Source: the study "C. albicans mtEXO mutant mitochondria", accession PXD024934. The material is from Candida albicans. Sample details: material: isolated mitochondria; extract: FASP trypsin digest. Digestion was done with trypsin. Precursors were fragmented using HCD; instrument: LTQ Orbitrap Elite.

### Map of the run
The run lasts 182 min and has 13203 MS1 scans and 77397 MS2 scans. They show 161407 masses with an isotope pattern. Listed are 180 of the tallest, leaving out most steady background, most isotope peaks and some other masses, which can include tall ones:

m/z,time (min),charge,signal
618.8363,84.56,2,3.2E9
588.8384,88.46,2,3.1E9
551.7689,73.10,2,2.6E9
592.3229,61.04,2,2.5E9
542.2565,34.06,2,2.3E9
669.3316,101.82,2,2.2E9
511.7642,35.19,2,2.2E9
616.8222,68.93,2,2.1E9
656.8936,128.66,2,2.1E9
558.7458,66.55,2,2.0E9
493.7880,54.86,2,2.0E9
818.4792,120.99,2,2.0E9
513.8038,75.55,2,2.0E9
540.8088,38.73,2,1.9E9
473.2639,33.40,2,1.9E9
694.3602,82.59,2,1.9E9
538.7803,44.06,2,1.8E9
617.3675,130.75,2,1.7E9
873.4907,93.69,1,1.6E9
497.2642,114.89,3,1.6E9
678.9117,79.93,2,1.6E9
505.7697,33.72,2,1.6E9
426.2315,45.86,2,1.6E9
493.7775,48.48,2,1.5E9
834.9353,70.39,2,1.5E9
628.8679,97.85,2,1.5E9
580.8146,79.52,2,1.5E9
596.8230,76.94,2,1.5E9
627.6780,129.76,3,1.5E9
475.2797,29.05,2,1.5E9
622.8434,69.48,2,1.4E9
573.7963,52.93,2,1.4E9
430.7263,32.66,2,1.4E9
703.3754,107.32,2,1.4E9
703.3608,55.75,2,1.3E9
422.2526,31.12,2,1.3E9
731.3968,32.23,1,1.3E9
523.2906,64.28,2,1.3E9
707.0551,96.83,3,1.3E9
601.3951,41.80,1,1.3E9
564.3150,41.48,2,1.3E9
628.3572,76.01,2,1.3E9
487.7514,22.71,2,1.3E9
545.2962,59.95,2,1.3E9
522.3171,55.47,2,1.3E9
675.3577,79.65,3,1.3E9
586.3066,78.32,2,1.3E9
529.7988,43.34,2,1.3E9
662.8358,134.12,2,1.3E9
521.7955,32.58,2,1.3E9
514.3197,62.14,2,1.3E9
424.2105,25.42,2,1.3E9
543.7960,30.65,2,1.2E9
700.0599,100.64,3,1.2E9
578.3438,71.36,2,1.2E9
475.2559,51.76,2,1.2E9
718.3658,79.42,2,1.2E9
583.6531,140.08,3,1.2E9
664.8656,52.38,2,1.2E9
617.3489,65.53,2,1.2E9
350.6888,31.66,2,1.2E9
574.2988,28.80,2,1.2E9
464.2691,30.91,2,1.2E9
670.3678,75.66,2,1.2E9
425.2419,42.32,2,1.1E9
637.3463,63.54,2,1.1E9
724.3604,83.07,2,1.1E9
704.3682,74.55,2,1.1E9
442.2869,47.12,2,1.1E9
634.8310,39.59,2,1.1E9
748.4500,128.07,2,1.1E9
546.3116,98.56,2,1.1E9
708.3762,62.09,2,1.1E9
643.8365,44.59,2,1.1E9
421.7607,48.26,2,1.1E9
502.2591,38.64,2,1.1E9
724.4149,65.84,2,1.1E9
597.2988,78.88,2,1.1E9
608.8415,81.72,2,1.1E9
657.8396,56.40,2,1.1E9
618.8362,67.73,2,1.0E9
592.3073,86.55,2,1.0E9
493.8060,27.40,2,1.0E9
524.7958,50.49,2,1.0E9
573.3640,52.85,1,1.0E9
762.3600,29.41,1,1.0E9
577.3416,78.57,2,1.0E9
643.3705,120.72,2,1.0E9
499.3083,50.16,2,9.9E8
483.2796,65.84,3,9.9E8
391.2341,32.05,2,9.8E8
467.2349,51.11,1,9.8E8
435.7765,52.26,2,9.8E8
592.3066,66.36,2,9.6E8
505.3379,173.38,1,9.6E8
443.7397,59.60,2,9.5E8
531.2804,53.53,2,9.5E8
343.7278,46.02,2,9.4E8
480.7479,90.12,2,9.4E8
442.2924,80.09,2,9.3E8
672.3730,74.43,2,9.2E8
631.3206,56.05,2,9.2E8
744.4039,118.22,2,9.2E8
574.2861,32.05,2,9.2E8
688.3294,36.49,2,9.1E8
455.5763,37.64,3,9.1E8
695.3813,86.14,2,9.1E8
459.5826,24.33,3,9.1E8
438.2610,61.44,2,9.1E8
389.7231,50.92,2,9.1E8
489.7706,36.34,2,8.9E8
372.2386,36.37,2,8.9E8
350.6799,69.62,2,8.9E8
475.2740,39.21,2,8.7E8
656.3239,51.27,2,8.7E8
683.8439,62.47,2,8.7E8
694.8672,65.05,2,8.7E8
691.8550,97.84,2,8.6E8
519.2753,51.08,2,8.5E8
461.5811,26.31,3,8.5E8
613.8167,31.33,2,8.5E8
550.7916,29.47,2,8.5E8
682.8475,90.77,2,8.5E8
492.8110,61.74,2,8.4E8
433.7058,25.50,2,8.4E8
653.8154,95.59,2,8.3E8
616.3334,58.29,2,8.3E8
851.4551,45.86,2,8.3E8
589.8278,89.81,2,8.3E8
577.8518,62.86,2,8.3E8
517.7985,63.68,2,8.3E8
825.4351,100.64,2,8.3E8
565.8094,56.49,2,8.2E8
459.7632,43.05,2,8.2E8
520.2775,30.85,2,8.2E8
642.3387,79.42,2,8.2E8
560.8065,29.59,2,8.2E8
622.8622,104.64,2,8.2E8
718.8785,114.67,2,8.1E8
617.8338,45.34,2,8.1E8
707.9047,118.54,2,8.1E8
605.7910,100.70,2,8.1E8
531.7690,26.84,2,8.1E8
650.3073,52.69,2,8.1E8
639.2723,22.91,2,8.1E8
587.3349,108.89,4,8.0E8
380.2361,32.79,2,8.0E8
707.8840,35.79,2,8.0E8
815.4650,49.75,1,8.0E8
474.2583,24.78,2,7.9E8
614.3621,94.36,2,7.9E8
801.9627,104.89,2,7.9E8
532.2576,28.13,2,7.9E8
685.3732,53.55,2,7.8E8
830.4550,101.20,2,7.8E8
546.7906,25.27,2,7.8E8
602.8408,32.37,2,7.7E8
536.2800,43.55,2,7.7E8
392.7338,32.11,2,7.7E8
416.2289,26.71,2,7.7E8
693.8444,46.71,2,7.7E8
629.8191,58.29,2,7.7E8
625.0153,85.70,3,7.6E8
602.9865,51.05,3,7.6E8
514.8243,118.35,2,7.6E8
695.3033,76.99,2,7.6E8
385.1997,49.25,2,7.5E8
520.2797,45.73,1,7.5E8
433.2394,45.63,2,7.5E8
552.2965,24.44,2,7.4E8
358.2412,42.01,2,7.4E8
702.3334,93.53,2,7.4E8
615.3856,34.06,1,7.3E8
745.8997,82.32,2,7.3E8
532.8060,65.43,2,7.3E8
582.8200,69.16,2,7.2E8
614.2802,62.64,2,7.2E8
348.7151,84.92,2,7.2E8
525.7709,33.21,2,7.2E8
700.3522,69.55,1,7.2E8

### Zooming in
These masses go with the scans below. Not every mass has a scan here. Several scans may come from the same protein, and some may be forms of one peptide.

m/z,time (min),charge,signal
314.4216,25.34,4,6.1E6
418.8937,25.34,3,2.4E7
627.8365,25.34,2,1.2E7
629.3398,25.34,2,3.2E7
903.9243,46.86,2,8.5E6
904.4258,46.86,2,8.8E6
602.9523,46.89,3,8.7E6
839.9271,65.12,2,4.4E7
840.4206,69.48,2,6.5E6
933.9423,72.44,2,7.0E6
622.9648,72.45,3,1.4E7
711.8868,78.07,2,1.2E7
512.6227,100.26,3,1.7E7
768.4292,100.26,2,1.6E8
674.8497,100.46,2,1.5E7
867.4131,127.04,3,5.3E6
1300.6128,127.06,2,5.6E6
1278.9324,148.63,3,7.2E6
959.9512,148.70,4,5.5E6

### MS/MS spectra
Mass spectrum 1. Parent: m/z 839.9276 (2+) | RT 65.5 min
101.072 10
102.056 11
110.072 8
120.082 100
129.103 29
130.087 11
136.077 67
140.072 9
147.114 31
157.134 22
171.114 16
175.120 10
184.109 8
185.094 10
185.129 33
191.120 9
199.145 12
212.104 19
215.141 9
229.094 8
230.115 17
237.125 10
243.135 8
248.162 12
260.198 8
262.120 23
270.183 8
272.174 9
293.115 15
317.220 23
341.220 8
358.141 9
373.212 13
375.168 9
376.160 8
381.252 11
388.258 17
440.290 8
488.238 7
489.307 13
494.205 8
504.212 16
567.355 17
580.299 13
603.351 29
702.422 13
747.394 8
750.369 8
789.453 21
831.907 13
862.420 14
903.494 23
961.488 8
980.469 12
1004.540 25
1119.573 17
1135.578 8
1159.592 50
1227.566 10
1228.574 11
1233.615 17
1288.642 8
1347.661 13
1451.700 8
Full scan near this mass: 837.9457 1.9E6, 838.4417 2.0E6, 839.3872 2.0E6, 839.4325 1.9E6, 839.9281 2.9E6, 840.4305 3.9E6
Fragment annotation: 147.114 y1 | 260.198 y2 | 317.220 y3 | 388.258 y4 | 489.307 y5 | 603.351 y6 | 702.422 y7 | 789.453 y8 | 903.494 y9 | 1004.540 y10 | 1119.573 y11 | 1233.615 y12 | 1347.661 y13 | 185.129 b2 | 129.103 y1-H2O | 130.087 y1-NH3 | 157.134 a2 | 171.114 internal GI | 212.104 internal TAG-H2O | 229.094 internal NN | 230.115 internal TAG | 262.120 internal FN | 120.082 immonium F
Best hit: LAFNNDTNSVNTAGIK (0.99)
Protein: Sam51p (SAM51, A0A1D8PN01)

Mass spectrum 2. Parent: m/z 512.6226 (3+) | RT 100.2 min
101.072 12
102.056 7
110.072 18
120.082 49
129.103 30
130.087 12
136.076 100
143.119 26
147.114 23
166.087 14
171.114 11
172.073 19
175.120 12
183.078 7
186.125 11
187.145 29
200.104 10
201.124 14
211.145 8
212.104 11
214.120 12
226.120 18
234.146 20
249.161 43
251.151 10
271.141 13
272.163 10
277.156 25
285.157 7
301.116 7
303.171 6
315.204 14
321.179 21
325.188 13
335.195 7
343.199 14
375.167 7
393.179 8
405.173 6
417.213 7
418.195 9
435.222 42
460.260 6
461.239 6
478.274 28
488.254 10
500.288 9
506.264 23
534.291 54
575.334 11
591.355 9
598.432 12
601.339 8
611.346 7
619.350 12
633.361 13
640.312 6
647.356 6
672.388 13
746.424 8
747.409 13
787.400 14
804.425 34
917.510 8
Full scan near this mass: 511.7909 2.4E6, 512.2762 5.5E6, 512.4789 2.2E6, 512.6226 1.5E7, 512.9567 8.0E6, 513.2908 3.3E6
Fragment annotation: 147.114 y1 | 234.146 y2 | 321.179 y3 | 435.222 y4 | 534.291 y5 | 633.361 y6 | 747.409 y7 | 804.425 y8 | 917.510 y9 | 277.156 b2 | 506.264 b5 | 619.350 b6 | 129.103 y1-H2O | 130.087 y1-NH3 | 303.171 y3-H2O | 417.213 y4-H2O | 418.195 y4-NH3 | 787.400 y8-NH3 | 488.254 b5-H2O | 601.339 b6-H2O | 249.161 a2 | 591.355 a6 | 143.119 internal GI-CO | 171.114 internal GI | 172.073 internal GN | 186.125 internal NV-CO | 214.120 internal NV | 271.141 internal GNV | 272.163 internal TGI | 285.157 internal IGN | 343.199 internal ATGI | 393.179 internal YATG | 136.076 immonium Y
Best hit: IYATGIIGNVVNSSK (0.99)
Protein: Sam51p (SAM51, A0A1D8PN01)

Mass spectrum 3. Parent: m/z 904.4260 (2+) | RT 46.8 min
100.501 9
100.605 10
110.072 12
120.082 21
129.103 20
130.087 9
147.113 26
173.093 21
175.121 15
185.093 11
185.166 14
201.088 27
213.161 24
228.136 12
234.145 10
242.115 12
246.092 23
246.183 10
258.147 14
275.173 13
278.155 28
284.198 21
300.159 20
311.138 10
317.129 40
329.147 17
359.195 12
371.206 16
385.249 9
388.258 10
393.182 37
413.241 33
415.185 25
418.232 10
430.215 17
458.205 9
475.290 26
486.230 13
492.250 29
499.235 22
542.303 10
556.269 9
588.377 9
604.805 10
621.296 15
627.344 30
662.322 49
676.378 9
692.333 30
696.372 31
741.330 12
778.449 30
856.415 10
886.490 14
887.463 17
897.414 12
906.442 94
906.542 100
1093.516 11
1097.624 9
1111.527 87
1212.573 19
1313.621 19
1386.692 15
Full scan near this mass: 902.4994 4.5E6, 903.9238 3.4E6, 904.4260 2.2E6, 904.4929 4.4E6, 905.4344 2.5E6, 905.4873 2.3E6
Fragment annotation: 147.113 y1 | 234.145 y2 | 371.206 y3 | 486.230 y4 | 696.372 y6 | 1111.527 y10 | 556.269 y10^2+ | 1212.573 y11 | 1313.621 y12 | 173.093 b2 | 129.103 y1-H2O | 130.087 y1-NH3 | 1093.516 y10-H2O | 242.115 b3-H2O | 329.147 b4-H2O | 300.159 internal TTP | 110.072 immonium H | 120.082 immonium F
Best hit: ATSSFTTPSAC(+57.02)PIDHSK isolated at M+1 (0.99)
Protein: a variant or close relative of Holocytochrome c-type synthase (CYC3, A0A1D8PN32)

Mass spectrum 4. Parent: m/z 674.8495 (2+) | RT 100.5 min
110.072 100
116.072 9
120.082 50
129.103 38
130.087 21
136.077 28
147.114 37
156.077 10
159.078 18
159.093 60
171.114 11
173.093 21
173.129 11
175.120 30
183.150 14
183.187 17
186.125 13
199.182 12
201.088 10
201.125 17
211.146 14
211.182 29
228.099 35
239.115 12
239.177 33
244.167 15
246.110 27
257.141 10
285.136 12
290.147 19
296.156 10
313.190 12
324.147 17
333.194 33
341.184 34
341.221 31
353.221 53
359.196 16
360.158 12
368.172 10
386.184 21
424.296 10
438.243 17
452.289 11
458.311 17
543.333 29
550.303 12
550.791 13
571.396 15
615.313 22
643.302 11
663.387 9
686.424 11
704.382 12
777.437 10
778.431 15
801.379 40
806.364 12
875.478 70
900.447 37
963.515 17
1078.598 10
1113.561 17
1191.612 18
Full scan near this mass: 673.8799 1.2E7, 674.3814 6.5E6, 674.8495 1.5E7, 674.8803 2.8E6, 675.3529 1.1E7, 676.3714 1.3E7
Fragment annotation: 147.114 y1 | 333.194 y2 | 543.333 y4 | 777.437 y6 | 963.515 y7 | 550.791 y8^2+ | 386.184 b3 | 643.302 b5 | 806.364 b6 | 129.103 y1-H2O | 130.087 y1-NH3 | 368.172 b3-H2O | 110.072 immonium H | 120.082 immonium F | 136.077 immonium Y | 159.093 immonium W
Best hit: FTHWAYPLWK (0.99)
Protein: Holocytochrome c-type synthase (CYC3, A0A1D8PN32)

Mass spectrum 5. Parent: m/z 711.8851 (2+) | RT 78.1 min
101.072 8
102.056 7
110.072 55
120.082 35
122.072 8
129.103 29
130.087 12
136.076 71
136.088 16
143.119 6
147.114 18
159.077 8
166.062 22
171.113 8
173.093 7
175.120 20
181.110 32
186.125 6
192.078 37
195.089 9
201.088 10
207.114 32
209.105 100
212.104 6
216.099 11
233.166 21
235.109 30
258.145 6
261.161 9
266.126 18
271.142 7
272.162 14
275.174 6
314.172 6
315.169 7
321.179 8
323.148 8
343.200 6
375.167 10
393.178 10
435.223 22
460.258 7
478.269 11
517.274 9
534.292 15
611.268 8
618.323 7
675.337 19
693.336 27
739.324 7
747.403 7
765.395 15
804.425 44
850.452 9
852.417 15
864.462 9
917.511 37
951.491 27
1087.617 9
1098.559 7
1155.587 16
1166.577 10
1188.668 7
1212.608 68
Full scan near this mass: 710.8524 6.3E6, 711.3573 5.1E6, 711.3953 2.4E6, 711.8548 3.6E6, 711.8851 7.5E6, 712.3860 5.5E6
Relative to scan 2, the neutral mass is about 113.09 Da lighter. Recurring here: that scan's y1, y3, y4, y5, y7, y8 and y9. Moved by the same mass: scan 2's b5 to 393.178 (b4 here).
Fragment annotation: 147.114 y1 | 321.179 y3 | 435.223 y4 | 534.292 y5 | 747.403 y7 | 804.425 y8 | 917.511 y9 | 1087.617 y11 | 1188.668 y12 | 235.109 b2 | 393.178 b4 | 129.103 y1-H2O | 130.087 y1-NH3 | 375.167 b4-H2O | 207.114 a2 | 271.142 internal GNV | 272.162 internal TGI | 343.200 internal ATGI | 136.076 immonium Y
Best hit: YATGIIGNVVNSSK (0.99)
Protein: Sam51p (SAM51, A0A1D8PN01)

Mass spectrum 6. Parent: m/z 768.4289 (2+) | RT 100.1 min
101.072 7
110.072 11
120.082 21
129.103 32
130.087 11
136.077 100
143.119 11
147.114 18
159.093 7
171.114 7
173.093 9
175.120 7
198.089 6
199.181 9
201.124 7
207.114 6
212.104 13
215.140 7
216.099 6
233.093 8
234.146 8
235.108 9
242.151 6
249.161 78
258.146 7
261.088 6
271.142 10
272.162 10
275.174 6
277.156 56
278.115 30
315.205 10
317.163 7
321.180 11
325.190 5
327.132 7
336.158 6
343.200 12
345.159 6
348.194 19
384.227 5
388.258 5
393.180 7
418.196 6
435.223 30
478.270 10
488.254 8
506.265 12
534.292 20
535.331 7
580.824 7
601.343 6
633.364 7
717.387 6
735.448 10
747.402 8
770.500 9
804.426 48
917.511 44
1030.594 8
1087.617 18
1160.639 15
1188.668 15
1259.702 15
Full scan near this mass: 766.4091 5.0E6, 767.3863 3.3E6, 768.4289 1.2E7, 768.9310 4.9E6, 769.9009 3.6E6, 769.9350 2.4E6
Same neutral mass as scan 2, in a different charge state and at about the same time. Shared peaks include that scan's y2, y3, y4, y5, y6, y7, y8 and y9.
Fragment annotation: 147.114 y1 | 234.146 y2 | 321.180 y3 | 435.223 y4 | 534.292 y5 | 633.364 y6 | 747.402 y7 | 804.426 y8 | 917.511 y9 | 1030.594 y10 | 1087.617 y11 | 1188.668 y12 | 1259.702 y13 | 277.156 b2 | 348.194 b3 | 506.265 b5 | 129.103 y1-H2O | 130.087 y1-NH3 | 418.196 y4-NH3 | 488.254 b5-H2O | 601.343 b6-H2O | 249.161 a2 | 478.270 a5 | 143.119 internal GI-CO | 171.114 internal GI | 173.093 internal AT | 207.114 internal YA-CO | 235.108 internal YA | 271.142 internal GNV | 272.162 internal TGI | 336.158 internal YAT | 343.200 internal ATGI | 384.227 internal IGNV | 393.180 internal YATG | 136.077 immonium Y
Best hit: IYATGIIGNVVNSSK (0.99)
Protein: Sam51p (SAM51, A0A1D8PN01)

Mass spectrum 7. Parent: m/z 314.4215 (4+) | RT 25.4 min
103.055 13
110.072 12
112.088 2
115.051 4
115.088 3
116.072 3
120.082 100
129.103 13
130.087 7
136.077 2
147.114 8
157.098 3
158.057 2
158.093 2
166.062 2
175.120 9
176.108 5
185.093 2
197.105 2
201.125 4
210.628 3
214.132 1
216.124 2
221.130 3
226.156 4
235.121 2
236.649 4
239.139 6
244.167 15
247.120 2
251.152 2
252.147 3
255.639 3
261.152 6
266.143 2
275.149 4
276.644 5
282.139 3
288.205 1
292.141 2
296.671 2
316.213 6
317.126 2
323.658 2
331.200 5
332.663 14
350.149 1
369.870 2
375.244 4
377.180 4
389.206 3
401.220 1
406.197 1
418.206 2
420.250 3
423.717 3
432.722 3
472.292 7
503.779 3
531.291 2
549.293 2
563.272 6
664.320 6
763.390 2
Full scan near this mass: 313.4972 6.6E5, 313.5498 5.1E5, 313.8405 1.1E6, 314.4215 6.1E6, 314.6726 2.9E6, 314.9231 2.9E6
Fragment annotation: 147.114 y1 | 244.167 y2 | 331.200 y3 | 503.779 y9^2+ | 369.870 y10^3+ | 406.197 b7^2+ | 129.103 y1-H2O | 130.087 y1-NH3 | 226.156 y2-H2O | 157.098 y3-H2O^2+ | 214.132 y4-NH3^2+ | 221.130 a2 | 185.093 internal SP | 201.125 internal LS | 235.121 internal PH | 350.149 internal PHD | 110.072 immonium H | 112.088 immonium R-NH3 | 120.082 immonium F
Best hit: FTGRPHDLSPK (0.99)
Protein: Holocytochrome c-type synthase (CYC3, A0A1D8PN32)

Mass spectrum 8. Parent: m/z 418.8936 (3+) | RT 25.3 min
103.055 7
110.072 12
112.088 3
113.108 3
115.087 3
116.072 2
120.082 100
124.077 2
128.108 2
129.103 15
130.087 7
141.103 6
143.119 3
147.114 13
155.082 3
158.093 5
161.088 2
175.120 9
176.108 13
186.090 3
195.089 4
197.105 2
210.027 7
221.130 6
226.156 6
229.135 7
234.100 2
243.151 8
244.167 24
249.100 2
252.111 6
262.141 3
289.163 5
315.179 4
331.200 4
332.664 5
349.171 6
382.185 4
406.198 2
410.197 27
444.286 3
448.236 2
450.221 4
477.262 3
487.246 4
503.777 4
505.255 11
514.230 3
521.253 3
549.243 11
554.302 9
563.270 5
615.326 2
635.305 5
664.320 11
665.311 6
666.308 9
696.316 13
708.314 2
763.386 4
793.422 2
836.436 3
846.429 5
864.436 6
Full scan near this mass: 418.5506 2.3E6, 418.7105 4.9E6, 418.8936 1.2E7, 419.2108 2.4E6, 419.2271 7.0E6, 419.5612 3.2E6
Same neutral mass as scan 7, in a different charge state and at about the same time. The peaks in common include that scan's b7^2+, y1, y2, y3 and y9^2+.
Fragment annotation: 147.114 y1 | 244.167 y2 | 331.200 y3 | 444.286 y4 | 793.422 y7 | 503.777 y9^2+ | 554.302 y10^2+ | 406.198 b7^2+ | 129.103 y1-H2O | 130.087 y1-NH3 | 226.156 y2-H2O | 221.130 a2 | 315.179 internal TGR | 110.072 immonium H | 112.088 immonium R-NH3 | 120.082 immonium F
Best hit: FTGRPHDLSPK (0.99)
Protein: Holocytochrome c-type synthase (CYC3, A0A1D8PN32)

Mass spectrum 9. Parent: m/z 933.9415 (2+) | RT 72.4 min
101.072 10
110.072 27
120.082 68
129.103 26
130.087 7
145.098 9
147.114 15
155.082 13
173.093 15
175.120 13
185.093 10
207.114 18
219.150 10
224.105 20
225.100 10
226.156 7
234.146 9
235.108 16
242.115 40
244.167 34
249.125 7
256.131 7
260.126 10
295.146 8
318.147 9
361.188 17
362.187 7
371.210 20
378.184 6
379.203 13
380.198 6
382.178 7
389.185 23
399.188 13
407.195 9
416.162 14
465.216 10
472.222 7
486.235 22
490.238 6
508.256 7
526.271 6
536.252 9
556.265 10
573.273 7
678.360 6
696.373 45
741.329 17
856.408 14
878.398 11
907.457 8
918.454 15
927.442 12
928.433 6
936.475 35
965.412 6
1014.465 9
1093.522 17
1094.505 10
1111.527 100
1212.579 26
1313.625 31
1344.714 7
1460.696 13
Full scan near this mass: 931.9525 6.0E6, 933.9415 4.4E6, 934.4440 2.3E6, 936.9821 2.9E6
Fragment annotation: 147.114 y1 | 234.146 y2 | 371.210 y3 | 486.235 y4 | 696.373 y6 | 856.408 y7 | 927.442 y8 | 1014.465 y9 | 1111.527 y10 | 556.265 y10^2+ | 1212.579 y11 | 1313.625 y12 | 1460.696 y13 | 173.093 b2 | 260.126 b3 | 407.195 b4 | 129.103 y1-H2O | 130.087 y1-NH3 | 678.360 y6-H2O | 1093.522 y10-H2O | 1094.505 y10-NH3 | 155.082 b2-H2O | 242.115 b3-H2O | 389.185 b4-H2O | 536.252 b5-H2O | 145.098 a2 | 379.203 a4 | 185.093 internal PS | 207.114 internal SF-CO | 225.100 internal HS | 235.108 internal SF | 249.125 internal FT | 256.131 internal PSA | 295.146 internal FF | 382.178 internal SFF | 416.162 internal PSAC(+57.02) | 110.072 immonium H | 120.082 immonium F
Best hit: ATSFFTTPSAC(+57.02)PIDHSK (0.99)
Protein: Holocytochrome c-type synthase (CYC3, A0A1D8PN32)

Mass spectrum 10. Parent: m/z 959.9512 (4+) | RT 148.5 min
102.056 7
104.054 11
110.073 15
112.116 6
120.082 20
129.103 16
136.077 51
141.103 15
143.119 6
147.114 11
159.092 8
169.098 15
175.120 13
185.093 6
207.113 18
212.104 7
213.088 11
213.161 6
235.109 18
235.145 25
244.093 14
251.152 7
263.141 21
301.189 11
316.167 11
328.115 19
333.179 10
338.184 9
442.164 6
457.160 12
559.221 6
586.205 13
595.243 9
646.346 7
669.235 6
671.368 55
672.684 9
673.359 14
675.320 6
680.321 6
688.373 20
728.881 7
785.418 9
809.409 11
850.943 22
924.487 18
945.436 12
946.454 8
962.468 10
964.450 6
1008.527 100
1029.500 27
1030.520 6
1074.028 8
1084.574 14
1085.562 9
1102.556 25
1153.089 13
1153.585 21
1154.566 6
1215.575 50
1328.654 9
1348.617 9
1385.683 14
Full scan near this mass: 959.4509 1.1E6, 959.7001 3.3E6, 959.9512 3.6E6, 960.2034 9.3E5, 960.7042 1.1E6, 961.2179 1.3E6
Fragment annotation: 175.120 y1 | 688.373 y6 | 1084.574 y10 | 671.368 y12^2+ | 728.881 y13^2+ | 785.418 y14^2+ | 850.943 y15^2+ | 924.487 y16^2+ | 1008.527 y18^2+ | 672.684 y18^3+ | 1074.028 y19^2+ | 1102.556 y20^2+ | 1153.089 y21^2+ | 263.141 b2 | 945.436 b8 | 235.145 a2 | 141.103 internal AP-CO | 169.098 internal AP | 185.093 internal PD-CO | 213.088 internal PD | 213.161 internal VI | 316.167 internal PAF | 328.115 internal PDD | 442.164 internal DYY | 457.160 internal PDDE | 586.205 internal PDDEE | 675.320 internal PAFMLD | 102.056 immonium E | 104.054 immonium M | 120.082 immonium F | 136.077 immonium Y | 1153.585 y21^2+ isotope
Best hit: YVIDYYGAPDDEETGMPAFMLDTRPALDNLTNAR isolated at M+2 (0.90)
Protein: Holocytochrome c-type synthase (CYC3, A0A1D8PN32)

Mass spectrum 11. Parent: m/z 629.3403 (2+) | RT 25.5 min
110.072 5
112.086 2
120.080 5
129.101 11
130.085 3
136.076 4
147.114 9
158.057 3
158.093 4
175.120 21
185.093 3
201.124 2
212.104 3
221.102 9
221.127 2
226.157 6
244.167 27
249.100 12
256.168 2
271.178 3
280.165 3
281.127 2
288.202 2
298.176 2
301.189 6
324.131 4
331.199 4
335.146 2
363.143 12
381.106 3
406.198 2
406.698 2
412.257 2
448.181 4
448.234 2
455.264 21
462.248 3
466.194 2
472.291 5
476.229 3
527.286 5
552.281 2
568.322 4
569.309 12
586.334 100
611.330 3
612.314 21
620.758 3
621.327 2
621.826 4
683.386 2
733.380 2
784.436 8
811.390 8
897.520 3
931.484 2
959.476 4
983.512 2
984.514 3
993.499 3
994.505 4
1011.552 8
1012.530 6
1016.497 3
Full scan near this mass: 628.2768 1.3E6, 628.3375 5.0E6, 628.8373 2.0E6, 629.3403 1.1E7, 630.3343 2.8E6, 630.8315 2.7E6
Fragment annotation: 147.114 y1 | 244.167 y2 | 331.199 y3 | 462.248 b4 | 811.390 b7 | 406.198 b7^2+ | 129.101 y1-H2O | 130.085 y1-NH3 | 226.157 y2-H2O | 993.499 b9-H2O | 221.127 a2 | 110.072 immonium H | 112.086 immonium R-NH3 | 120.080 immonium F | 406.698 b7^2+ isotope | 994.505 b9-H2O isotope
Best hit: FTGRPHDLSPK isolated at M+3 (0.99)
Protein: Holocytochrome c-type synthase (CYC3, A0A1D8PN32)

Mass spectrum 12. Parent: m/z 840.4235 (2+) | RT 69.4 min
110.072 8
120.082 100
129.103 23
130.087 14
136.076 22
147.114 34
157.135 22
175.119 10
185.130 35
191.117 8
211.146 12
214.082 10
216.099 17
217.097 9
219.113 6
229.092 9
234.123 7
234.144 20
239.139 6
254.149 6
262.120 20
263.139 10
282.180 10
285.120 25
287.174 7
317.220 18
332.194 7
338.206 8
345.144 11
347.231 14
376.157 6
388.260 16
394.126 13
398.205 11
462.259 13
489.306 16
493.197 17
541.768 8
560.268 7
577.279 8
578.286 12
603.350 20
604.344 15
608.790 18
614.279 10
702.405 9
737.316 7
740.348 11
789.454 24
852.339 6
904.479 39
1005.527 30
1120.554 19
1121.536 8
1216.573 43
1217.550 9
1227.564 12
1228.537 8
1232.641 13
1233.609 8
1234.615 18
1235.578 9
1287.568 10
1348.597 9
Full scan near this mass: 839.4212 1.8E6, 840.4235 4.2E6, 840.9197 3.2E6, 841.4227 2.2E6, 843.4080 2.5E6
Against scan 1, the neutral mass is about 0.99 Da heavier. The peaks in common include that scan's b2, y1, y3, y4, y5, y6 and y8. Moved by the same mass: that scan's y9 to 904.479, y10 to 1005.527, y11 to 1120.554.
Fragment annotation: 147.114 y1 | 317.220 y3 | 388.260 y4 | 489.306 y5 | 603.350 y6 | 789.454 y8 | 904.479 y9 | 1005.527 y10 | 1120.554 y11 | 185.130 b2 | 129.103 y1-H2O | 130.087 y1-NH3 | 157.135 a2 | 216.099 internal NT | 219.113 internal AF | 234.123 internal FN-CO | 262.120 internal FN | 120.082 immonium F
Best hit: LAFNNDTN(+0.98)SVNTAGIK (0.98)
Protein: Sam51p (SAM51, A0A1D8PN01)

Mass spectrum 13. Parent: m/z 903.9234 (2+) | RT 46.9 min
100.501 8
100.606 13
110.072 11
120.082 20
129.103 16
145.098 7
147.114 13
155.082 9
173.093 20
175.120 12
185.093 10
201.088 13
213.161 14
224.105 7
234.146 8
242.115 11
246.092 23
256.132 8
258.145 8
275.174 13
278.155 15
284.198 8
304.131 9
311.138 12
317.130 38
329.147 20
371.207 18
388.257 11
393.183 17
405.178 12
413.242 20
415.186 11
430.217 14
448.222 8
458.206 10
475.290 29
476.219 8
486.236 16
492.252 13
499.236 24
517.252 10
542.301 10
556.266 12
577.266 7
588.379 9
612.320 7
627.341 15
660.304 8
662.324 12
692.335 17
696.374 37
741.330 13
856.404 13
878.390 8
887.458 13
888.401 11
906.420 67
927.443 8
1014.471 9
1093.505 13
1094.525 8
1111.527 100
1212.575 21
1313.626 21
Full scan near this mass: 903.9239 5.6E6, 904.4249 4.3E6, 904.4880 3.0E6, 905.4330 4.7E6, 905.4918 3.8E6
Fragment annotation: 147.114 y1 | 234.146 y2 | 371.207 y3 | 486.236 y4 | 696.374 y6 | 856.404 y7 | 927.443 y8 | 1014.471 y9 | 1111.527 y10 | 556.266 y10^2+ | 1212.575 y11 | 1313.626 y12 | 173.093 b2 | 129.103 y1-H2O | 1093.505 y10-H2O | 155.082 b2-H2O | 242.115 b3-H2O | 329.147 b4-H2O | 476.219 b5-H2O | 577.266 b6-H2O | 145.098 a2 | 256.132 internal PSA | 110.072 immonium H | 120.082 immonium F
Best hit: ATSSFTTPSAC(+57.02)PIDHSK (0.99)
Protein: a variant or close relative of Holocytochrome c-type synthase (CYC3, A0A1D8PN32)

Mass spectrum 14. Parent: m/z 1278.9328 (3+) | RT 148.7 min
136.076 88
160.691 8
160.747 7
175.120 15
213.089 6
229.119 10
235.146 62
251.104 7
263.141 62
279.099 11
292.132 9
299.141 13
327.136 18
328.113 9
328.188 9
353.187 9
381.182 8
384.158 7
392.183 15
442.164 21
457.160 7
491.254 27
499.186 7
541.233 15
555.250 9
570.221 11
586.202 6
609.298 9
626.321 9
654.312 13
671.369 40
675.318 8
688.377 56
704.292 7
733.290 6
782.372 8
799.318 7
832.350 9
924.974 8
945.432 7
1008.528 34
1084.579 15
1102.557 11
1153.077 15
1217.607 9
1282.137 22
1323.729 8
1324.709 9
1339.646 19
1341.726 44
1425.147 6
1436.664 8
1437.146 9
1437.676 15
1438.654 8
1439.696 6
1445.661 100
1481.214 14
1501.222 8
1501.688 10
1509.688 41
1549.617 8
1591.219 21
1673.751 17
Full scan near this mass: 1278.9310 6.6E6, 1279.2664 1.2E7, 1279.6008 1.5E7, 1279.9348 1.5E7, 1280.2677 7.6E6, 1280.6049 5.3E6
Fragment annotation: 175.120 y1 | 688.377 y6 | 1084.579 y10 | 1341.726 y12 | 671.369 y12^2+ | 1008.528 y18^2+ | 1102.557 y20^2+ | 1153.077 y21^2+ | 1217.607 y22^2+ | 1282.137 y23^2+ | 1339.646 y24^2+ | 1445.661 y26^2+ | 1481.214 y27^2+ | 1509.688 y28^2+ | 1591.219 y29^2+ | 263.141 b2 | 491.254 b4 | 654.312 b5 | 945.432 b8 | 1323.729 y12-H2O | 1324.709 y12-NH3 | 1436.664 y26-H2O^2+ | 1437.146 y26-NH3^2+ | 1501.222 y28-NH3^2+ | 235.146 a2 | 626.321 a5 | 213.089 internal PD | 229.119 internal ID | 251.104 internal DY-CO | 279.099 internal DY | 292.132 internal YGA | 299.141 internal YY-CO | 327.136 internal YY | 328.113 internal PDD | 328.188 internal VID | 384.158 internal YYG | 392.183 internal IDY | 442.164 internal DYY | 457.160 internal PDDE | 499.186 internal DYYG | 555.250 internal IDYY | 586.202 internal PDDEE | 675.318 internal PAFMLD | 136.076 immonium Y
Best hit: YVIDYYGAPDDEETGMPAFMLDTRPALDNLTNAR (0.90)
Protein: Holocytochrome c-type synthase (CYC3, A0A1D8PN32)

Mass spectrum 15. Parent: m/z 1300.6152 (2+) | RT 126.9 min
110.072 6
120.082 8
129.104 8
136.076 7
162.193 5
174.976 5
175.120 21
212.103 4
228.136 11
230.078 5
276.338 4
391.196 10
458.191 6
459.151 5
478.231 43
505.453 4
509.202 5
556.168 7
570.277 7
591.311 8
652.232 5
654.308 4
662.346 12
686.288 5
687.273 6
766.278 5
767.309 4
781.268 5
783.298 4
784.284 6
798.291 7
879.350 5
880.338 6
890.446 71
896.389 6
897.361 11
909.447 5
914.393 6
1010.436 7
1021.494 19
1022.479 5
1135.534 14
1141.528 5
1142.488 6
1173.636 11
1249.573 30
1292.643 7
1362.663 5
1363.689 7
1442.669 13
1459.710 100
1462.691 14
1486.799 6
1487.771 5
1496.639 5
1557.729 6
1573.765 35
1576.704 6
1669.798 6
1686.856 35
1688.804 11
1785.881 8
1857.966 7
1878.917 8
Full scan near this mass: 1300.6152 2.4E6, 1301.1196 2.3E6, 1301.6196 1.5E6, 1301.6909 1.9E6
Fragment annotation: 175.120 y1 | 391.196 y3 | 478.231 y4 | 591.311 y5 | 662.346 y6 | 890.446 y8 | 1021.494 y9 | 1135.534 y10 | 1249.573 y11 | 1362.663 y12 | 1459.710 y13 | 1573.765 y14 | 1686.856 y15 | 228.136 b2 | 686.288 b6 | 914.393 b8 | 1141.528 b10 | 1442.669 y13-NH3 | 1669.798 y15-NH3 | 798.291 b7-NH3 | 896.389 b8-H2O | 897.361 b8-NH3 | 1010.436 b9-NH3 | 212.103 internal NP | 230.078 internal ND | 458.191 internal NDEV | 459.151 internal NDND | 570.277 internal PLNNM
Best hit: LNNDNDEVLNPLNNMPMAISSER (0.99)
Protein: Holocytochrome c-type synthase (CYC3, A0A1D8PN32)

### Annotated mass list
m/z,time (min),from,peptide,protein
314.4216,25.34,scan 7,FTGRPHDLSPK,CYC3
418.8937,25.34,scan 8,FTGRPHDLSPK,CYC3
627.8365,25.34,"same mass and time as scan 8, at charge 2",FTGRPHDLSPK,CYC3
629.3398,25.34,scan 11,FTGRPHDLSPK isolated at M+3,CYC3
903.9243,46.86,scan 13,ATSSFTTPSAC(+57.02)PIDHSK,a variant or close relative of CYC3
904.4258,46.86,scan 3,ATSSFTTPSAC(+57.02)PIDHSK isolated at M+1,a variant or close relative of CYC3
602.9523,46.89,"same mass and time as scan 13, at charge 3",ATSSFTTPSAC(+57.02)PIDHSK,a variant or close relative of CYC3
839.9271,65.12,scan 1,LAFNNDTNSVNTAGIK,SAM51
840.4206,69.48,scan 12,LAFNNDTN(+0.98)SVNTAGIK,SAM51
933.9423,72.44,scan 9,ATSFFTTPSAC(+57.02)PIDHSK,CYC3
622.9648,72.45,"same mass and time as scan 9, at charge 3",ATSFFTTPSAC(+57.02)PIDHSK,CYC3
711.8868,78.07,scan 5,YATGIIGNVVNSSK,SAM51
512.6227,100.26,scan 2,IYATGIIGNVVNSSK,SAM51
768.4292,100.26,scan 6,IYATGIIGNVVNSSK,SAM51
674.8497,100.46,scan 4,FTHWAYPLWK,CYC3
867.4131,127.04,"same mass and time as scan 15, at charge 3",LNNDNDEVLNPLNNMPMAISSER,CYC3
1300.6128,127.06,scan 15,LNNDNDEVLNPLNNMPMAISSER,CYC3
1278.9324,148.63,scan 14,YVIDYYGAPDDEETGMPAFMLDTRPALDNLTNAR,CYC3
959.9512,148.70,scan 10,YVIDYYGAPDDEETGMPAFMLDTRPALDNLTNAR isolated at M+2,CYC3

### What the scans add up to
- Scans 1, 2, 5, 6 and 12: 3 peptides of Sam51p (SAM51, A0A1D8PN01). These scans cover residues 428-442 and 478-493 of its 508 residues.
- Scans 3, 4, 7, 8, 9, 10, 11, 13, 14 and 15: 6 peptides of Holocytochrome c-type synthase (CYC3, A0A1D8PN32) or of its close relatives.